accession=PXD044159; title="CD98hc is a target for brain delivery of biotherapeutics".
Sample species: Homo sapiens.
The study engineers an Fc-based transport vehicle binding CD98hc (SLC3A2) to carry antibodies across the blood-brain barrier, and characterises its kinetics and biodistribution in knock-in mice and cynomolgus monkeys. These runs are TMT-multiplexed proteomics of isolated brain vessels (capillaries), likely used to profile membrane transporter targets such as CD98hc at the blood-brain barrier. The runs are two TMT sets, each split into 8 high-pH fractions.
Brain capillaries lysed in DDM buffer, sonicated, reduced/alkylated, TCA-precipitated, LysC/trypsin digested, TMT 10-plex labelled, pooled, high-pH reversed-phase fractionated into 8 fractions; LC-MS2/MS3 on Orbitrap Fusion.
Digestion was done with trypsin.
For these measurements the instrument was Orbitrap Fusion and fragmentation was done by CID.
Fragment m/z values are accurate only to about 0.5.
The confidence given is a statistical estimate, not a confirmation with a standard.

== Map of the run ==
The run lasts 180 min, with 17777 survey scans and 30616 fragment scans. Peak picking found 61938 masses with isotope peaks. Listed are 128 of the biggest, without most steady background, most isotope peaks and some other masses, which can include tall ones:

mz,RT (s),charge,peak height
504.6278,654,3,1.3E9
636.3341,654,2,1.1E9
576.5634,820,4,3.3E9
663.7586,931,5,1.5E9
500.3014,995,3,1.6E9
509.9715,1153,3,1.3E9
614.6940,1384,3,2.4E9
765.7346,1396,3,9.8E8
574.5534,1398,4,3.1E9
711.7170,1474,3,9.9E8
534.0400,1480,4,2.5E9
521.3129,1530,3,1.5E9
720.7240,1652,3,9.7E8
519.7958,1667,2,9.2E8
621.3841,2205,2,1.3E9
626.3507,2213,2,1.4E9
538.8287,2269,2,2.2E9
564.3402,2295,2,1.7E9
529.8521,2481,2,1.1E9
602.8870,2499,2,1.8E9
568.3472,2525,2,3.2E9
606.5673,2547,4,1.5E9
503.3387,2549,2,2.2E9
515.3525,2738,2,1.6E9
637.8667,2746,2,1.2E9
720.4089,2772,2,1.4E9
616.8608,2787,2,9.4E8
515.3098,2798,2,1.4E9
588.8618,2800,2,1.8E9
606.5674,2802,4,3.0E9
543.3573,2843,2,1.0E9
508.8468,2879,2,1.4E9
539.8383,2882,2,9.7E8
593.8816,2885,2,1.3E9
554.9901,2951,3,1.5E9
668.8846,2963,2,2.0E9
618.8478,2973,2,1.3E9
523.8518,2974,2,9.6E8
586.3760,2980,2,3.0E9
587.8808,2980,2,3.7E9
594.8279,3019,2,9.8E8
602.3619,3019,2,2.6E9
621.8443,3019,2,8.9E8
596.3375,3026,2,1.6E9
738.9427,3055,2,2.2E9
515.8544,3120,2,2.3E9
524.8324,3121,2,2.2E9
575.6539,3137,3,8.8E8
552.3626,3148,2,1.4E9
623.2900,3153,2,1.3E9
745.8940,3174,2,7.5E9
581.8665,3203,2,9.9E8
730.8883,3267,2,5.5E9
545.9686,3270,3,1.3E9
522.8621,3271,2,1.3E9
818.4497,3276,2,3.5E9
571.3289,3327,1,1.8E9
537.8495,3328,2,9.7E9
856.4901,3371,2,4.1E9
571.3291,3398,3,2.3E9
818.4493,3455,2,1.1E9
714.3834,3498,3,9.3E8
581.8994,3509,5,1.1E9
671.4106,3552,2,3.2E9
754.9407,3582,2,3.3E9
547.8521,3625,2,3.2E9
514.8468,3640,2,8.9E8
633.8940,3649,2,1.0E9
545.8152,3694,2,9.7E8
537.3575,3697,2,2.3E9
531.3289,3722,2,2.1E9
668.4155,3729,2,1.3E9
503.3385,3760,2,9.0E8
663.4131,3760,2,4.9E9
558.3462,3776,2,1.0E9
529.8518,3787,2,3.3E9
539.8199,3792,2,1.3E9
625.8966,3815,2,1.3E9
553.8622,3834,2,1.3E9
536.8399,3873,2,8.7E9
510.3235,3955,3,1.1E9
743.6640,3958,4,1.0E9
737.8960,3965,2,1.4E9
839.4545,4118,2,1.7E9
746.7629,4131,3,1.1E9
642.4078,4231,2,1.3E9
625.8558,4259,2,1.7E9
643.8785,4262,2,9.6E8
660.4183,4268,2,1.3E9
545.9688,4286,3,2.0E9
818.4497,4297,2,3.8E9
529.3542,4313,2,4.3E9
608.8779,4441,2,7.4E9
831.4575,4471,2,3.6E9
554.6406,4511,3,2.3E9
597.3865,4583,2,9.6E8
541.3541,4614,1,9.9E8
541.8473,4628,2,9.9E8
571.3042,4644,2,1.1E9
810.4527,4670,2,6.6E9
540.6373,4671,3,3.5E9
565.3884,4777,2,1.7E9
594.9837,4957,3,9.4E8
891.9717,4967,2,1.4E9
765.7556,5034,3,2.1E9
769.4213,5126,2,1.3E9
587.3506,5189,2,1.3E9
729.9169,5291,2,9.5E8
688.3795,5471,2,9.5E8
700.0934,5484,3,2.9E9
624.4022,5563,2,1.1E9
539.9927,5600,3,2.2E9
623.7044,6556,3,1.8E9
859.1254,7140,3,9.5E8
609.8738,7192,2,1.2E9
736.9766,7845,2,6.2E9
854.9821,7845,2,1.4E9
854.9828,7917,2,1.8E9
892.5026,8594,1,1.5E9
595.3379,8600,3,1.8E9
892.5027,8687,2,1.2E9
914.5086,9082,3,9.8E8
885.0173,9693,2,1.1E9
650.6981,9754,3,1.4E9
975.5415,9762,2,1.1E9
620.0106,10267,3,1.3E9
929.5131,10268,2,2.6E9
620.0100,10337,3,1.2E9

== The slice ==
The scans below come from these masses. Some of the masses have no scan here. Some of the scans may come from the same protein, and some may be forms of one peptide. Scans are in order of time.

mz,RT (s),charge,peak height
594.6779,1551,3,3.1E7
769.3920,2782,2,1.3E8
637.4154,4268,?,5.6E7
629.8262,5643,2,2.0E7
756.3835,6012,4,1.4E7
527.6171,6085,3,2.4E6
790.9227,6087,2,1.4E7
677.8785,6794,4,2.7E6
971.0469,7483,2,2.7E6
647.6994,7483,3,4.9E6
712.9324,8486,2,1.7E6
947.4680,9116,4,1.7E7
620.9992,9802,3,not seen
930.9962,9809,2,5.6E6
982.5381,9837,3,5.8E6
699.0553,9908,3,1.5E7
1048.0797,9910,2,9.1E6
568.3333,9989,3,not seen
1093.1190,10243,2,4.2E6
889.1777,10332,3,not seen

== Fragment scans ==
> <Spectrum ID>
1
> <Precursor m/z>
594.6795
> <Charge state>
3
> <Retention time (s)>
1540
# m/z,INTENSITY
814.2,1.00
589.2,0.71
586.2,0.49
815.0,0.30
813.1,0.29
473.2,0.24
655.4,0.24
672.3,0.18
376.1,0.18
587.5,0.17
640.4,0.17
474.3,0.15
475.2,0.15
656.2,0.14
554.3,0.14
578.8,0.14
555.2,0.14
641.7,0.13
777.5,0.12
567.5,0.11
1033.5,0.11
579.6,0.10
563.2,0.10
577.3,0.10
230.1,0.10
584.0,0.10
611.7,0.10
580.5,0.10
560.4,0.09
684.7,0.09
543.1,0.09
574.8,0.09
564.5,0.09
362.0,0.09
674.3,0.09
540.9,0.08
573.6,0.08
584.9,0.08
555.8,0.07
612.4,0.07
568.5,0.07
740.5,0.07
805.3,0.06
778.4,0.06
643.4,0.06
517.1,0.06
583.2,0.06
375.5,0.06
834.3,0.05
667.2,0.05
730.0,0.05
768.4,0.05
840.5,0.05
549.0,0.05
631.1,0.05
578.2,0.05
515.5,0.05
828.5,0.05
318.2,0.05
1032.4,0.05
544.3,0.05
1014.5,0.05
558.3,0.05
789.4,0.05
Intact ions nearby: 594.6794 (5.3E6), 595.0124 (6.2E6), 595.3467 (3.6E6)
Fragment ions: 376.1 [y1]; 473.2 [y2]; 560.4 [y3]; 674.3 [y4]; 834.3 [y5]; 1032.4 [y7]; 587.5 [b1]; 475.2 [b4^2+]; 611.7 [b6^2+]; 655.4 [b7^2+]
Match: [TMT6plex]-K[TMT6plex]YPTC[Carbamidomethyl]NSPK[TMT6plex]
Reliability: 0.99

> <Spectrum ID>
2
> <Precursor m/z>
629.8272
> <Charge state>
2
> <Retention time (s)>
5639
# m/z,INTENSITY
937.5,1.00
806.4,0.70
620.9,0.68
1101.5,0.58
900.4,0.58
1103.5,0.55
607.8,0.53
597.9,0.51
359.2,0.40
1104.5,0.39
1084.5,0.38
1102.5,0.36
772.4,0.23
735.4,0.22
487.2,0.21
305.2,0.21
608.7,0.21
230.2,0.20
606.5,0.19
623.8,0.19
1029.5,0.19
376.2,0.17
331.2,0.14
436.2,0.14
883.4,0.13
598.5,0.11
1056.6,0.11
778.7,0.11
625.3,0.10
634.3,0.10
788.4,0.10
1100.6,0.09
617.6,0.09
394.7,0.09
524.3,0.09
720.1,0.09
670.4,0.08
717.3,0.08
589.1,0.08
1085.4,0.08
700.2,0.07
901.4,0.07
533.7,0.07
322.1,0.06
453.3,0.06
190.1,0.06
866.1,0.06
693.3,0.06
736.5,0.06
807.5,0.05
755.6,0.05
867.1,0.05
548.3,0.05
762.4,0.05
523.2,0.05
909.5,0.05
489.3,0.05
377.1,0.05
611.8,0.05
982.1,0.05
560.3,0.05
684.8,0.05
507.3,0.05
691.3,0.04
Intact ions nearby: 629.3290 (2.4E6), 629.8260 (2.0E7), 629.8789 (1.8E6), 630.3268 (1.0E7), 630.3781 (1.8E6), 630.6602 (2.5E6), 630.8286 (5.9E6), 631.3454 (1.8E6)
Fragment ions: 322.1 [y2]; 453.3 [y3]; 524.3 [y4]; 625.3 [y5]; 772.4 [y6]; 900.4 [y7]; 359.2 [b1]; 487.2 [b2]; 634.3 [b3]; 735.4 [b4]; 806.4 [b5]; 937.5 [b6]; 1084.5 [b7]; 305.2 [y2-17]; 436.2 [y3-17]; 507.3 [y4-17]; 883.4 [y7-17]; 717.3 [b4-18]; 788.4 [b5-18]; 331.2 [a1]; 909.5 [a6]; 620.9 [parent-18^2+]; 736.5 [b4 isotope]; 807.5 [b5 isotope]; 901.4 [y7 isotope]; 1085.4 [b7 isotope]
Match: [TMT6plex]-EQFTAMFR
Reliability: 0.99

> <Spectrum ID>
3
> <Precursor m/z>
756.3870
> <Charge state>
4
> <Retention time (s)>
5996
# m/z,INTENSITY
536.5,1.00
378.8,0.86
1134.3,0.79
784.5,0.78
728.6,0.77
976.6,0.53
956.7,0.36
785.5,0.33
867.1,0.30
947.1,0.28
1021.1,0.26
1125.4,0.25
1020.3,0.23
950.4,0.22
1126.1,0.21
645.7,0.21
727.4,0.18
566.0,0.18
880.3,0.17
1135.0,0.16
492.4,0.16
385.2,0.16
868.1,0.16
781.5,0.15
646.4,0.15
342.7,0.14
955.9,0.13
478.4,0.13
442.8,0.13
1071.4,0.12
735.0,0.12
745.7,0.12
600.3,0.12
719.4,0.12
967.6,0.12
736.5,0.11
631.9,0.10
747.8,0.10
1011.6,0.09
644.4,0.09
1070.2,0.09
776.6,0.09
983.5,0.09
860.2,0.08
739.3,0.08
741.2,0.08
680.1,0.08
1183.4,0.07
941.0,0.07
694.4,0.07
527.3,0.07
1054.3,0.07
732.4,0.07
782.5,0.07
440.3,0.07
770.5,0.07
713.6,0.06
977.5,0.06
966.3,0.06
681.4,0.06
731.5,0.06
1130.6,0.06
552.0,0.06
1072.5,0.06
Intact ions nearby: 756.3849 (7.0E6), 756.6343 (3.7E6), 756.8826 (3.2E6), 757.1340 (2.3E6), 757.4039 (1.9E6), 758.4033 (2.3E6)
Fragment ions: 385.2 [y3]; 1071.4 [y9]; 644.4 [y11^2+]; 680.1 [y12^2+]; 728.6 [y13^2+]; 867.1 [y15^2+]; 947.1 [y16^2+]; 631.9 [y16^3+]; 1070.2 [y18^2+]; 1134.3 [y19^2+]; 378.8 [b5^2+]; 442.8 [b6^2+]; 983.5 [b7]; 492.4 [b7^2+]; 1130.6 [b8]; 566.0 [b8^2+]; 645.7 [b9^2+]; 727.4 [b10^2+]; 784.5 [b11^2+]; 976.6 [b15^2+]; 880.3 [b21^3+]; 950.4 [b23^3+]; 694.4 [y6-17]; 781.5 [y7-17]; 440.3 [b2-17]; 739.3 [b5-17]; 536.5 [y9^2+ or b3-18]; 967.6 [y8-17 or b15-18^2+]; 1020.3 [b16^2+ or y17^2+]; 782.5 [y7-17 isotope]; 1072.5 [y9 isotope]
Match: [TMT6plex]-ARPSDQVFC[Carbamidomethyl]YNPATDSWSAVRPLR
Reliability: 0.99

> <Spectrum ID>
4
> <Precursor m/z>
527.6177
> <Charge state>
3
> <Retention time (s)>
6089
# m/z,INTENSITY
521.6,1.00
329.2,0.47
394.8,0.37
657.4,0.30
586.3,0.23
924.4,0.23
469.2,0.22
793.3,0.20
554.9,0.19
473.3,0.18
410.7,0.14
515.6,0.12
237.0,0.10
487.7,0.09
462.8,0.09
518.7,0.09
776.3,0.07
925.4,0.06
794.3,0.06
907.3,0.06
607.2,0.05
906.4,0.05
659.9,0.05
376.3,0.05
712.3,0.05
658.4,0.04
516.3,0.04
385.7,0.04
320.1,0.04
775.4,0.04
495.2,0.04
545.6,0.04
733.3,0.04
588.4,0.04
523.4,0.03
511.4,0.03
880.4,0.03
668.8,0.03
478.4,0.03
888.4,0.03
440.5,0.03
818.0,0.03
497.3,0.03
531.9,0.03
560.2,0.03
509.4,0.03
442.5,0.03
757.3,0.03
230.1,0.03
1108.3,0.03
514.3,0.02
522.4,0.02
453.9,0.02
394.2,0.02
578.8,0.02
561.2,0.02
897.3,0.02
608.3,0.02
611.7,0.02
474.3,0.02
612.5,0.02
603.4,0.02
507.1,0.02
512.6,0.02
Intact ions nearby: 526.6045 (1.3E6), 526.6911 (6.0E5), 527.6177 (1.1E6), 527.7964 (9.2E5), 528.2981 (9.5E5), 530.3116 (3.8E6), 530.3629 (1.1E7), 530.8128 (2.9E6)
Fragment ions: 376.3 [y1]; 473.3 [y2]; 237.0 [y2^2+]; 560.2 [y3]; 657.4 [y4]; 329.2 [y4^2+]; 394.8 [y5^2+]; 487.7 [y7^2+]; 668.8 [y10^2+]; 607.2 [b5]; 793.3 [b7]; 924.4 [b8]; 462.8 [b8^2+]; 554.9 [b10^2+]; 775.4 [b7-18]; 906.4 [b8-18]; 521.6 [parent-18^3+]; 474.3 [y2 isotope]; 608.3 [b5 isotope]; 658.4 [y4 isotope]; 794.3 [b7 isotope]; 925.4 [b8 isotope]
Match: IMNTFSVMPSPK[TMT6plex]
Reliability: 0.99

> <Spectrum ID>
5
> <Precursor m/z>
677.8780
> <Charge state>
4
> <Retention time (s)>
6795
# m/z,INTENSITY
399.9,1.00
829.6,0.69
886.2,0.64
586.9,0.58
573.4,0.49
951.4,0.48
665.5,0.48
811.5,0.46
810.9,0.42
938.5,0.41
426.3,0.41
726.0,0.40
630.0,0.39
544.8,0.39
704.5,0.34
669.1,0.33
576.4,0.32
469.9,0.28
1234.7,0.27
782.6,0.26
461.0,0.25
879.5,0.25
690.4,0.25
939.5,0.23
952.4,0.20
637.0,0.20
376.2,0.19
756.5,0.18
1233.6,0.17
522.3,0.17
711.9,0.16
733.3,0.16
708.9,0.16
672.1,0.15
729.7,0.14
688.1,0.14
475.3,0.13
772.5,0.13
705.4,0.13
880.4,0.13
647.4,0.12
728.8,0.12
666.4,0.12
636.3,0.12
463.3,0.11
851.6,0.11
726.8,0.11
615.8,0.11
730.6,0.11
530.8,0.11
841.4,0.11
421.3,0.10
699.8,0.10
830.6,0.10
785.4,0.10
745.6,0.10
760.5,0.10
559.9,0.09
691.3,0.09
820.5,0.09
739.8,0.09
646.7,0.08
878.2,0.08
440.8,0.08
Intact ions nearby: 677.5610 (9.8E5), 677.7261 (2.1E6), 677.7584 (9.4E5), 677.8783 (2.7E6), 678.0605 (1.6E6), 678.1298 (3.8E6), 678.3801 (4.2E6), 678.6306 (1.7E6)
Fragment ions: 376.2 [y1]; 475.3 [y2]; 576.4 [y3]; 647.4 [y4]; 704.5 [y5]; 841.4 [y6]; 421.3 [y6^2+]; 938.5 [y7]; 469.9 [y7^2+]; 690.4 [y11^2+]; 726.0 [y12^2+]; 782.6 [y13^2+]; 810.9 [y14^2+]; 879.5 [y15^2+]; 586.9 [y15^3+]; 522.3 [b2]; 733.3 [b4]; 951.4 [b6]; 544.8 [b7^2+]; 573.4 [b8^2+]; 630.0 [b9^2+]; 665.5 [b10^2+]; 708.9 [b11^2+]; 829.6 [b13^2+]; 886.2 [b14^2+]; 669.1 [b16^3+]; 711.9 [b18^3+]; 745.6 [b19^3+]; 756.5 [b12-18^2+]; 705.4 [y5 isotope]; 939.5 [y7 isotope]; 952.4 [b6 isotope]
Match: [TMT6plex]-YEPNFAHGLASLQIPHGATVK[TMT6plex]
Reliability: 0.99

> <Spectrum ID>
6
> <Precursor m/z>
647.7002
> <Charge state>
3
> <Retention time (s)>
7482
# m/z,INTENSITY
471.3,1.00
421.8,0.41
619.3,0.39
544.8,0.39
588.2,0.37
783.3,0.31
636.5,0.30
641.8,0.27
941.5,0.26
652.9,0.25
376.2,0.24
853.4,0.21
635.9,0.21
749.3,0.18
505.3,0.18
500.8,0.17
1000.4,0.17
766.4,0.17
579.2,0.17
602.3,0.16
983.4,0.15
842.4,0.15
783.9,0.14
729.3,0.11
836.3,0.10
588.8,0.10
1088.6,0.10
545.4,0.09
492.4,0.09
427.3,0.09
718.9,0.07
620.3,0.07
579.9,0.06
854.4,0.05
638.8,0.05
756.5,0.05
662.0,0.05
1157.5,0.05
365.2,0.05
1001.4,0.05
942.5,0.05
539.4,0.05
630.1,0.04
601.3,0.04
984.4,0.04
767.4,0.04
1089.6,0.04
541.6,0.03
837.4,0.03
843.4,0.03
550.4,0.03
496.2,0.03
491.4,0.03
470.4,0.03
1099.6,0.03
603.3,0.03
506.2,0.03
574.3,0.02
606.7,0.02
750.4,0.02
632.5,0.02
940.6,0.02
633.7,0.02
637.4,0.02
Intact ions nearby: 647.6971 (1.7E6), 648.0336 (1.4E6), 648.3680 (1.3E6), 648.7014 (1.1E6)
Fragment ions: 376.2 [y1]; 505.3 [y2]; 619.3 [y3]; 766.4 [y4]; 853.4 [y5]; 427.3 [y5^2+]; 1000.4 [y6]; 500.8 [y6^2+]; 1099.6 [y7]; 550.4 [y7^2+]; 606.7 [y8^2+]; 729.3 [b5]; 842.4 [b6]; 421.8 [b6^2+]; 941.5 [b7]; 471.3 [b7^2+]; 1088.6 [b8]; 544.8 [b8^2+]; 588.2 [b9^2+]; 718.9 [b11^2+]; 783.3 [b12^2+]; 602.3 [y3-17]; 749.3 [y4-17]; 836.3 [y5-17]; 983.4 [y6-17]; 1157.5 [b9-18]; 579.2 [b9-18^2+]; 652.9 [b10-18^2+]; 641.8 [parent-18^3+]; 506.2 [y2 isotope]; 603.3 [y3-17 isotope]; 620.3 [y3 isotope]; 750.4 [y4-17 isotope]; 767.4 [y4 isotope]; 837.4 [y5-17 isotope]; 843.4 [b6 isotope]; 854.4 [y5 isotope]; 942.5 [b7 isotope]; 984.4 [y6-17 isotope]; 1001.4 [y6 isotope]; 1089.6 [b8 isotope]
Match: [TMT6plex]-SVGQQLVFSFNEK[TMT6plex]
Reliability: 0.99

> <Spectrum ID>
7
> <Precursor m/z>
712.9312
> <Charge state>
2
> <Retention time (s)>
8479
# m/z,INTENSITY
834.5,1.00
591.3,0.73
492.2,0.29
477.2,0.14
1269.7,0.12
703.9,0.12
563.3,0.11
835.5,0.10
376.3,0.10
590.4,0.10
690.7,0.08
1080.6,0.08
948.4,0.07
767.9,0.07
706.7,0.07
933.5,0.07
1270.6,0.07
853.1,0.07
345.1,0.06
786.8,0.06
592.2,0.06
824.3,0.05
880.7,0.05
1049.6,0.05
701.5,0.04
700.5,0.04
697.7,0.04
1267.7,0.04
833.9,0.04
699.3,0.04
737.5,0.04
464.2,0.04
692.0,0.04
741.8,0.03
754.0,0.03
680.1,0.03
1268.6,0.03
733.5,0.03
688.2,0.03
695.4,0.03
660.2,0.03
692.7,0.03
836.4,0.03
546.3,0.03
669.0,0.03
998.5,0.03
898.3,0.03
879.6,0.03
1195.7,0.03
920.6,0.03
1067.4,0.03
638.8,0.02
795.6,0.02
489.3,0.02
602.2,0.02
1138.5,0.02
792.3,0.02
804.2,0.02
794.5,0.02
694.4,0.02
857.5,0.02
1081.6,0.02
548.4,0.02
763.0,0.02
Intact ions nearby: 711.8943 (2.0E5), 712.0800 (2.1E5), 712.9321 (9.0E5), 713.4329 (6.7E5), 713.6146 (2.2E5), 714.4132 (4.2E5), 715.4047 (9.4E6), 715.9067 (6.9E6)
Fragment ions: 376.3 [y1]; 477.2 [y2]; 590.4 [y3]; 737.5 [y4]; 834.5 [y5]; 933.5 [y6]; 1080.6 [y7]; 345.1 [b1]; 492.2 [b2]; 591.3 [b3]; 948.4 [b6]; 1049.6 [b7]; 464.2 [a2]; 563.3 [a3]; 920.6 [a6]; 703.9 [parent-18^2+]; 592.2 [b3 isotope]; 1081.6 [y7 isotope]
Match: [TMT6plex]-DFVPFITK[TMT6plex]
Reliability: 0.99

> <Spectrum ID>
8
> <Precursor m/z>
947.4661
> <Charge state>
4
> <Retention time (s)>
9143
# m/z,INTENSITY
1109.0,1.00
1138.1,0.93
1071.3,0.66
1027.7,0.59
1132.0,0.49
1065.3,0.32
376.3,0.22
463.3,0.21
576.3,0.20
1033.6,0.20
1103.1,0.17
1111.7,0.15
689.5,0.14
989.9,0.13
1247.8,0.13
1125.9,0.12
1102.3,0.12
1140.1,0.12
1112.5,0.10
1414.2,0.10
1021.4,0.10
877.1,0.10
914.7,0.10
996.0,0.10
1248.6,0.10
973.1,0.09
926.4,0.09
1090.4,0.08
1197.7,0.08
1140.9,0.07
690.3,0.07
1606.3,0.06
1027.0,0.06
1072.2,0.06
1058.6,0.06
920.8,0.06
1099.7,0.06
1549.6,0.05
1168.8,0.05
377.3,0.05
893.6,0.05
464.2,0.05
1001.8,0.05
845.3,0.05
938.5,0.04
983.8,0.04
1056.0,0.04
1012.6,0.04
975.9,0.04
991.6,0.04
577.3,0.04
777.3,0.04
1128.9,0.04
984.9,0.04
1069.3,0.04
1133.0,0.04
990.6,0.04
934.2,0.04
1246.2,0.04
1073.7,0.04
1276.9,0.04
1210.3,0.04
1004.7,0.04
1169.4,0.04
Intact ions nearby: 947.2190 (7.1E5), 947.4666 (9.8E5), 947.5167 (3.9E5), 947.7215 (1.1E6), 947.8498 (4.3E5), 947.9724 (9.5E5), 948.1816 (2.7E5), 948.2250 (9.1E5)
Fragment ions: 376.3 [y1]; 463.3 [y2]; 576.3 [y3]; 689.5 [y4]; 1058.6 [y20^2+]; 1111.7 [b17^2+]; 1197.7 [b20^2+]; 1276.9 [b22^2+]; 1414.2 [b25^2+]; 1549.6 [b28^2+]; 1606.3 [b29^2+]; 1073.7 [y8-18]; 1103.1 [b17-18^2+]; 1132.0 [b18-18^2+ or b18-17^2+]; 377.3 [y1 isotope]; 464.2 [y2 isotope]; 577.3 [y3 isotope]; 690.3 [y4 isotope]
Match: [TMT6plex]-ESESC[Carbamidomethyl]DC[Carbamidomethyl]LQGFQ[Deamidated]LTHSLGGGTGSGMGTLLISK[TMT6plex]
Reliability: 0.30
Not ruled out: [TMT6plex]-ESESC[Carbamidomethyl]DC[Carbamidomethyl]LQ[Deamidated]GFQLTHSLGGGTGSGMGTLLISK[TMT6plex], 0.30; [TMT6plex]-ESESC[Carbamidomethyl]DC[Carbamidomethyl]LQGFQLTHSLGGGTGSGMGTLLISK[TMT6plex] as its M+1 isotope, 0.15

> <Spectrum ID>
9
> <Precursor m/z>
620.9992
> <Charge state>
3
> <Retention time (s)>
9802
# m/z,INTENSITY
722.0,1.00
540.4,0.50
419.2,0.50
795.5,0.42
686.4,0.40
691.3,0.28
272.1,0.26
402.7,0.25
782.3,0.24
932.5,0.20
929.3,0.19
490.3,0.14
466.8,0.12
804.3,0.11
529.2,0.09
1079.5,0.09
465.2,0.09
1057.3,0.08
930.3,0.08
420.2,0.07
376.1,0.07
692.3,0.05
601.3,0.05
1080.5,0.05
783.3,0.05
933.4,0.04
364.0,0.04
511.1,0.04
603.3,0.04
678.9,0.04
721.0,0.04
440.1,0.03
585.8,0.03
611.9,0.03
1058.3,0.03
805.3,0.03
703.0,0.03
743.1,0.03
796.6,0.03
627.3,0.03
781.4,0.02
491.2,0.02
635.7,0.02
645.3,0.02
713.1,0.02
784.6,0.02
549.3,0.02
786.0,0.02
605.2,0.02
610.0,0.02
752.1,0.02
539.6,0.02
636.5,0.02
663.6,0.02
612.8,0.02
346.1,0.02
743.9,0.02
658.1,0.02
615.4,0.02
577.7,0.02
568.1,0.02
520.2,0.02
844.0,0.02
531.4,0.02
Fragment ions: 272.1 [y2]; 419.2 [y3]; 490.3 [y4]; 782.3 [y6]; 929.3 [y7]; 465.2 [y7^2+]; 1057.3 [y8]; 529.2 [y8^2+]; 585.8 [y9^2+]; 549.3 [b3]; 691.3 [b5]; 804.3 [b6]; 402.7 [b6^2+]; 932.5 [b7]; 466.8 [b7^2+]; 1079.5 [b8]; 540.4 [b8^2+]; 686.4 [b10^2+]; 722.0 [b11^2+]; 795.5 [b12^2+]; 420.2 [y3 isotope]; 491.2 [y4 isotope]; 692.3 [b5 isotope]; 783.3 [y6 isotope]; 805.3 [b6 isotope]; 930.3 [y7 isotope]; 933.4 [b7 isotope]; 1058.3 [y8 isotope]; 1080.5 [b8 isotope]
Match: [TMT6plex]-VYGAALQFYEAFPR
Reliability: 0.99

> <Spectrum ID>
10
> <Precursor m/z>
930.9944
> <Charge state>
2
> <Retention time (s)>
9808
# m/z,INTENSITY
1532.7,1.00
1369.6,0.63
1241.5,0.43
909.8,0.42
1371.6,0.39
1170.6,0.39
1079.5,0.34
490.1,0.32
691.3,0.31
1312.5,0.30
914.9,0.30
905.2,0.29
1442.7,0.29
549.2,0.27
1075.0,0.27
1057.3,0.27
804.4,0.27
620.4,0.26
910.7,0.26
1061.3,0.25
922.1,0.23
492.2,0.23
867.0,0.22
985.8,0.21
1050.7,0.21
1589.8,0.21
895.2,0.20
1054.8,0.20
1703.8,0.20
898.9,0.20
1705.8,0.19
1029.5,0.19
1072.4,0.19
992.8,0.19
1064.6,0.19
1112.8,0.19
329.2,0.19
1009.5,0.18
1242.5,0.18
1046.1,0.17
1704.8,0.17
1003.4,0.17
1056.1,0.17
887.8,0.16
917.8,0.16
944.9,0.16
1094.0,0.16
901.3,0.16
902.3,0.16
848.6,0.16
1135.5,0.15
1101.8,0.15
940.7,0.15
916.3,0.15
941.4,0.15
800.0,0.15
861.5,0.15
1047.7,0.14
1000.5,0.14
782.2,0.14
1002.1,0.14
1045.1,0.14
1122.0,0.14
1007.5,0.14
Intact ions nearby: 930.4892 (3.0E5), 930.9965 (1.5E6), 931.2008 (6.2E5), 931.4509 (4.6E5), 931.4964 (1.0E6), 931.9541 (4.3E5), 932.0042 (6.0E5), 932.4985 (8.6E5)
The same neutral mass as scan 9, at another charge and at about the same time. The peaks in common include that scan's b3, b5, b6, b8, y4 and y6.
Fragment ions: 490.1 [y4]; 782.2 [y6]; 1170.6 [y9]; 1241.5 [y10]; 1312.5 [y11]; 1369.6 [y12]; 1532.7 [y13]; 329.2 [b1]; 492.2 [b2]; 549.2 [b3]; 620.4 [b4]; 691.3 [b5]; 804.4 [b6]; 1079.5 [b8]; 1371.6 [b10]; 1442.7 [b11]; 1589.8 [b12]; 922.1 [parent-18^2+]
Match: [TMT6plex]-VYGAALQFYEAFPR
Reliability: 0.99

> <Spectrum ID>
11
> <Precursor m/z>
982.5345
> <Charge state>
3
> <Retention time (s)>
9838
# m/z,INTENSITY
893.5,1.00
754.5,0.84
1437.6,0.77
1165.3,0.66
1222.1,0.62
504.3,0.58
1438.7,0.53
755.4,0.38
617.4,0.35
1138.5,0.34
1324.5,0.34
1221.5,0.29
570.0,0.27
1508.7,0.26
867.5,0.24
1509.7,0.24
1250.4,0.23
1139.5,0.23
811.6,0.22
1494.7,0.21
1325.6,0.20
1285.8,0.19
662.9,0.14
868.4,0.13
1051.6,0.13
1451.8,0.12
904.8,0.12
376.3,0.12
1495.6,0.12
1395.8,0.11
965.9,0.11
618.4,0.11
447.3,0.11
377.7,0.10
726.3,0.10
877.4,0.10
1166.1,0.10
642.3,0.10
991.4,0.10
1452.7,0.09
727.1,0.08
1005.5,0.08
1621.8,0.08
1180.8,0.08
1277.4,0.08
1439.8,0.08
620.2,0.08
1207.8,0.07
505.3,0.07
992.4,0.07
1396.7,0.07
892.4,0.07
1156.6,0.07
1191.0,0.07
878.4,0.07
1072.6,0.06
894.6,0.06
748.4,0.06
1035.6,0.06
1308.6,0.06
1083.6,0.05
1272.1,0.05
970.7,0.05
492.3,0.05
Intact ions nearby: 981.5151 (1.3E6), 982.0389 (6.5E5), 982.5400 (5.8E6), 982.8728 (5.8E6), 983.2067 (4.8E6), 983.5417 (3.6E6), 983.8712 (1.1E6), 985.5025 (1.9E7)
Fragment ions: 376.3 [y1]; 447.3 [y2]; 504.3 [y3]; 617.4 [y4]; 754.5 [y5]; 377.7 [y5^2+]; 867.5 [y6]; 1051.6 [y8]; 1180.8 [y9]; 1451.8 [y12]; 726.3 [y12^2+]; 1508.7 [y13]; 1621.8 [y14]; 811.6 [y14^2+]; 904.8 [y15^2+]; 492.3 [b2]; 620.2 [b3]; 748.4 [b4]; 877.4 [b5]; 991.4 [b6]; 1138.5 [b7]; 570.0 [b7^2+]; 1324.5 [b8]; 662.9 [b8^2+]; 1437.6 [b9]; 1494.7 [b10]; 1165.3 [b18^2+]; 1222.1 [b19^2+]; 1250.4 [b20^2+]; 1285.8 [b21^2+]; 505.3 [y3 isotope]; 618.4 [y4 isotope]; 755.4 [y5 isotope]; 868.4 [y6 isotope]; 878.4 [b5 isotope]; 992.4 [b6 isotope]; 1139.5 [b7 isotope]; 1325.6 [b8 isotope]; 1438.7 [b9 isotope]; 1452.7 [y12 isotope]; 1495.6 [b10 isotope]; 1509.7 [y13 isotope]
Match: [TMT6plex]-YVQQENFWIGPSSEALIHLGAK[TMT6plex]
Reliability: 0.99

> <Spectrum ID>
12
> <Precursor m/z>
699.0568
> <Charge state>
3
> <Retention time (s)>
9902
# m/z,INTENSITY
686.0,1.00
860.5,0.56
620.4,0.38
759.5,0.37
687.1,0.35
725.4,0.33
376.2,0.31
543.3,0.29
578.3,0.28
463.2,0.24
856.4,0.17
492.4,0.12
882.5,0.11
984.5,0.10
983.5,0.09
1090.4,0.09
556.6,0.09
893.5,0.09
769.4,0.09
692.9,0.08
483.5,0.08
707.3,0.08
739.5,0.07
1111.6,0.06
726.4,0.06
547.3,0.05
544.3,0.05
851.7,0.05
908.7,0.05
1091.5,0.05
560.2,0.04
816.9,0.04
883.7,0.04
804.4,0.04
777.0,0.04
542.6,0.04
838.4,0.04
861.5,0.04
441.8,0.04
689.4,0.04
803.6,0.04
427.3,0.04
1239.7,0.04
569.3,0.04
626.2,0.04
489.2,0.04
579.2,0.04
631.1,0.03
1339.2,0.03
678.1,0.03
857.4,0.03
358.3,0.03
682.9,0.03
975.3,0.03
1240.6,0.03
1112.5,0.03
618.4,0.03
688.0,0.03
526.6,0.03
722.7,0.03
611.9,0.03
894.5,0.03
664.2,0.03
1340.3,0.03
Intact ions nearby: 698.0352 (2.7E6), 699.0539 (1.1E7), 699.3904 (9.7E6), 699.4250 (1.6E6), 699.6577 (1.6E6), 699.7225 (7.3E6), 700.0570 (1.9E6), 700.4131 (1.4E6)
Fragment ions: 376.2 [y1]; 463.2 [y2]; 578.3 [y3]; 725.4 [y4]; 856.4 [y5]; 984.5 [y6]; 777.0 [y11^2+]; 543.3 [b3]; 769.4 [b5]; 882.5 [b6]; 983.5 [b7]; 492.4 [b7^2+]; 1111.6 [b8]; 1239.7 [b9]; 620.4 [b9^2+]; 686.0 [b10^2+]; 759.5 [b11^2+]; 816.9 [b12^2+]; 860.5 [b13^2+]; 358.3 [y1-18]; 560.2 [y3-18]; 707.3 [y4-18]; 838.4 [y5-18]; 547.3 [b8-18^2+]; 556.6 [b8^2+ or y7^2+]; 544.3 [b3 isotope]; 579.2 [y3 isotope]; 726.4 [y4 isotope]; 857.4 [y5 isotope]; 883.7 [b6 isotope]; 1240.6 [b9 isotope]
Match: [TMT6plex]-LTVPELTQQMFDSK[TMT6plex]
Reliability: 0.99

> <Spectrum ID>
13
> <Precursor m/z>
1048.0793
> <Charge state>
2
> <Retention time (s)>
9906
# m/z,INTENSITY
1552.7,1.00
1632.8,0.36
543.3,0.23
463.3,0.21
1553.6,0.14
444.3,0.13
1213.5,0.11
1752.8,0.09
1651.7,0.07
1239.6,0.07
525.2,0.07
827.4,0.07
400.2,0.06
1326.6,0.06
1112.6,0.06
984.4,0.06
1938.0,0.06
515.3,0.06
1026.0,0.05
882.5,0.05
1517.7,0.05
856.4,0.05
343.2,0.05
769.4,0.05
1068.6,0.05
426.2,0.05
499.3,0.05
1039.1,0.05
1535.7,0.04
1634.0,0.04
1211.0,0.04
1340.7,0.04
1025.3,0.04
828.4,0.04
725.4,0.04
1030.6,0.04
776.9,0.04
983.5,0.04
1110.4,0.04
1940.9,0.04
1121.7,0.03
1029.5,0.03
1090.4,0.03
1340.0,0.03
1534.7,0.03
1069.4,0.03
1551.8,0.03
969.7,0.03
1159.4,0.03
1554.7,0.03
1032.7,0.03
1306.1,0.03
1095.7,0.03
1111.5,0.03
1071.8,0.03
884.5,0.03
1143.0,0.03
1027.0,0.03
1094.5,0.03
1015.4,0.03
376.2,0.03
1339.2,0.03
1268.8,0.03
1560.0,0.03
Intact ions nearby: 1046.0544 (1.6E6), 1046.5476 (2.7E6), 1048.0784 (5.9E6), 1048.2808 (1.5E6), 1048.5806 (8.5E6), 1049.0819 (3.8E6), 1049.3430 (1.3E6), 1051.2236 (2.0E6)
Same neutral mass as scan 12, at another charge and at about the same time. The peaks in common include that scan's b8, b9, y1, y2, y4, y5, y6 and y11^2+.
Fragment ions: 376.2 [y1]; 463.3 [y2]; 725.4 [y4]; 856.4 [y5]; 984.4 [y6]; 1112.6 [y7]; 1213.5 [y8]; 1326.6 [y9]; 1552.7 [y11]; 776.9 [y11^2+]; 1651.7 [y12]; 1752.8 [y13]; 343.2 [b1]; 444.3 [b2]; 543.3 [b3]; 769.4 [b5]; 882.5 [b6]; 983.5 [b7]; 1111.5 [b8]; 1239.6 [b9]; 1517.7 [b11]; 1632.8 [b12]; 1534.7 [y11-18]; 1535.7 [y11-17]; 426.2 [b2-18]; 525.2 [b3-18]; 515.3 [a3]; 1039.1 [parent-18^2+]; 1553.6 [y11 isotope]; 1634.0 [b12 isotope]
Match: [TMT6plex]-LTVPELTQQMFDSK[TMT6plex]
Reliability: 0.99

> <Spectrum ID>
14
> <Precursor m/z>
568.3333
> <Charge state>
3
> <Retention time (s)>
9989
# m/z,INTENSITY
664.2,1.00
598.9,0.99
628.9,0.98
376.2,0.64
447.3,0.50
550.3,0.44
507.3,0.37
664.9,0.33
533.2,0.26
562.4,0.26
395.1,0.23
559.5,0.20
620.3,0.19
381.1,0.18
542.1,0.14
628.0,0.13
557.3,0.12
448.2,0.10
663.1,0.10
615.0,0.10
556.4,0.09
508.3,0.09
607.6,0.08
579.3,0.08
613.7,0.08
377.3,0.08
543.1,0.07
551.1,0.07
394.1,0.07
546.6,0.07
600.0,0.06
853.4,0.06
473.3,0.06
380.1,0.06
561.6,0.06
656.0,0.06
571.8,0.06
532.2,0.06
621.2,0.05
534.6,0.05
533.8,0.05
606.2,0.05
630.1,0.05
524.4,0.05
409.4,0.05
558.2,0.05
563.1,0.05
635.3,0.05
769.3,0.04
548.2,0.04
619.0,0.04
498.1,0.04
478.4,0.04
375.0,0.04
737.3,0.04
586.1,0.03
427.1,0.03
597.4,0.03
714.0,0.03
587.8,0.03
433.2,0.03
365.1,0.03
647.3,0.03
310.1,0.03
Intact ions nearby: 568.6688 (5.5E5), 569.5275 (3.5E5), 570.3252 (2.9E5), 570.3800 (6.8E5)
Fragment ions: 376.2 [y1]; 507.3 [y2]; 620.3 [y3]; 853.4 [b5]; 542.1 [b7^2+]; 598.9 [b8^2+]; 664.2 [b9^2+]; 533.2 [b7-18^2+]; 562.4 [parent-18^3+]; 377.3 [y1 isotope]; 508.3 [y2 isotope]; 621.2 [y3 isotope]
Match: [TMT6plex]-YVYVVTELMK[TMT6plex]
Reliability: 0.90

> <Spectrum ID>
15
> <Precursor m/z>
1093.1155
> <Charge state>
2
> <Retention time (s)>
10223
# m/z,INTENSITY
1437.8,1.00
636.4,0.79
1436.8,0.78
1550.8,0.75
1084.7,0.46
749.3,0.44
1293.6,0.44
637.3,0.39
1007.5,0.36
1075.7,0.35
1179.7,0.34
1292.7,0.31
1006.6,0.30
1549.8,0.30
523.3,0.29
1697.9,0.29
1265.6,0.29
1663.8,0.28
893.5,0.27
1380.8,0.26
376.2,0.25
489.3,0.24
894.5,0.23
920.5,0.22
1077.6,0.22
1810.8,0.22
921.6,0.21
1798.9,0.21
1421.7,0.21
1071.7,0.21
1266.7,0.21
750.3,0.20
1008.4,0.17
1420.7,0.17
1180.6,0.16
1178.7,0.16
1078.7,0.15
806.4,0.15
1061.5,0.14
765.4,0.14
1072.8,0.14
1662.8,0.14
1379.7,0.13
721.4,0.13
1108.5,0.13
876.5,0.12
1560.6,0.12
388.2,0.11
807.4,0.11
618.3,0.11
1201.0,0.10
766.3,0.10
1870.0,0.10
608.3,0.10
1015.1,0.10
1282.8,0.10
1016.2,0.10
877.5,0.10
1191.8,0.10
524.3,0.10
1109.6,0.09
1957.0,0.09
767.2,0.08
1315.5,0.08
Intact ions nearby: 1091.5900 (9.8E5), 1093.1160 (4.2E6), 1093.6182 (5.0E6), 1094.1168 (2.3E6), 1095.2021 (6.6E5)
Fragment ions: 376.2 [y1]; 523.3 [y2]; 765.4 [y4]; 893.5 [y5]; 1006.6 [y6]; 1077.6 [y7]; 1178.7 [y8]; 1265.6 [y9]; 1379.7 [y10]; 1436.8 [y11]; 388.2 [b2]; 489.3 [b3]; 749.3 [b5]; 806.4 [b6]; 920.5 [b7]; 1007.5 [b8]; 1108.5 [b9]; 1179.7 [b10]; 1292.7 [b11]; 1420.7 [b12]; 1662.8 [b14]; 876.5 [y5-17]; 618.3 [b4-18]; 608.3 [a4]; 721.4 [a5]; 636.4 [y3 or b4]; 1549.8 [b13 or y12]; 524.3 [y2 isotope]; 750.3 [b5 isotope]; 1008.4 [b8 isotope]; 1078.7 [y7 isotope]; 1109.6 [b9 isotope]; 1180.6 [b10 isotope]; 1266.7 [y9 isotope]
Match: [TMT6plex]-SATFIGNSTAIQELFK[TMT6plex]
Reliability: 0.99

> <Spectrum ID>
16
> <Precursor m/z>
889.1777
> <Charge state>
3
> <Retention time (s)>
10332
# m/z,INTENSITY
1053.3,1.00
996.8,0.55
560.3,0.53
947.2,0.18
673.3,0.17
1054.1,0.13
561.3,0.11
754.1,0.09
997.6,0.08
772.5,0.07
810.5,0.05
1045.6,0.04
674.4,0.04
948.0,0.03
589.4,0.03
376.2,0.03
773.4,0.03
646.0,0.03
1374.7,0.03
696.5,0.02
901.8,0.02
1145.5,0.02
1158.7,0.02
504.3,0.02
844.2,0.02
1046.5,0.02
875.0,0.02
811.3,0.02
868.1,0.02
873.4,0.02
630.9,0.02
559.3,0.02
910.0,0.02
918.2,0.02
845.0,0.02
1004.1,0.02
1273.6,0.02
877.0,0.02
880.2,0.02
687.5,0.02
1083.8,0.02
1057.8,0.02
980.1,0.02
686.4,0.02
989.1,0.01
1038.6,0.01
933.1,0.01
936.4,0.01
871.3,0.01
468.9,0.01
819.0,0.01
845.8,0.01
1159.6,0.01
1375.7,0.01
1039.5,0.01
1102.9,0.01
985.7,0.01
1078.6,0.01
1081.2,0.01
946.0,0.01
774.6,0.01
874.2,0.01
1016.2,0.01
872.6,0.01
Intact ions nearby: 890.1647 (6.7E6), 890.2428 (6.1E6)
Fragment ions: 376.2 [y1]; 560.3 [y3]; 673.3 [y4]; 772.5 [y5]; 1045.6 [y7]; 1158.7 [y8]; 1374.7 [y10]; 504.3 [b9^2+]; 589.4 [b11^2+]; 646.0 [b12^2+]; 696.5 [b13^2+]; 754.1 [b14^2+]; 810.5 [b15^2+]; 947.2 [b17^2+]; 996.8 [b18^2+]; 1053.3 [b19^2+]; 561.3 [y3 isotope]; 674.4 [y4 isotope]; 1046.5 [y7 isotope]; 1375.7 [y10 isotope]
Match: [TMT6plex]-AAEGAGLHALGITDLC[Carbamidomethyl]LVLPSK[TMT6plex] as its M+1 isotope
Reliability: 0.99

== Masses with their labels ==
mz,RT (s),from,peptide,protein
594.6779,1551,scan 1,[TMT6plex]-K[TMT6plex]YPTC[Carbamidomethyl]NSPK[TMT6plex],PTPRZ1
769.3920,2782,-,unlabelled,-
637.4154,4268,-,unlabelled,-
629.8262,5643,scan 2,[TMT6plex]-EQFTAMFR,TUBB2A (or a close relative)
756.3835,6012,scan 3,[TMT6plex]-ARPSDQVFC[Carbamidomethyl]YNPATDSWSAVRPLR,KBTBD11
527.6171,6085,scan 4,IMNTFSVMPSPK[TMT6plex],TUBB2A (or a close relative)
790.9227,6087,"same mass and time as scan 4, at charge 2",IMNTFSVMPSPK[TMT6plex],TUBB2A (or a close relative)
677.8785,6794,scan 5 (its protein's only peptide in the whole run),[TMT6plex]-YEPNFAHGLASLQIPHGATVK[TMT6plex],PHAF1 (rests on one peptide)
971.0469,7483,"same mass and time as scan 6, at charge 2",[TMT6plex]-SVGQQLVFSFNEK[TMT6plex],NSF
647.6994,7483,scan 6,[TMT6plex]-SVGQQLVFSFNEK[TMT6plex],NSF
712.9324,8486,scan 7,[TMT6plex]-DFVPFITK[TMT6plex],TSC2
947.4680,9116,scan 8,[TMT6plex]-ESESC[Carbamidomethyl]DC[Carbamidomethyl]LQGFQ[Deamidated]LTHSLGGGTGSGMGTLLISK[TMT6plex] (only a guess),"TUBB2A (or a close relative), if the peptide is right"
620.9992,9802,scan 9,[TMT6plex]-VYGAALQFYEAFPR,DENND4B
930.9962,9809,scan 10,[TMT6plex]-VYGAALQFYEAFPR,DENND4B
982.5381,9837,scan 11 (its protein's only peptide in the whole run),[TMT6plex]-YVQQENFWIGPSSEALIHLGAK[TMT6plex],RHBDF1 (rests on one peptide)
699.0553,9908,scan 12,[TMT6plex]-LTVPELTQQMFDSK[TMT6plex],TUBB2A (or a close relative)
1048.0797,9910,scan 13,[TMT6plex]-LTVPELTQQMFDSK[TMT6plex],TUBB2A (or a close relative)
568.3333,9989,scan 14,[TMT6plex]-YVYVVTELMK[TMT6plex],RPS6KA3
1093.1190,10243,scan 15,[TMT6plex]-SATFIGNSTAIQELFK[TMT6plex],TUBB2A (or a close relative)
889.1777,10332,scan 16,[TMT6plex]-AAEGAGLHALGITDLC[Carbamidomethyl]LVLPSK[TMT6plex] as its M+1 isotope,DENND4B

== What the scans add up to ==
- Scans 2, 4, 12, 13 and 15: 4 peptides of Tubulin beta-2A chain (TUBB2A, Q13885). These scans cover residues 163-174, 284-297, 364-379 and 383-390 of its 445 residues. Each could also come from a close relative. Scan 8 may belong here too.
- Scans 9, 10 and 16: 2 peptides of DENN domain-containing protein 4B (DENND4B, O75064). These scans cover residues 150-171 and 271-284 of its 1496 residues.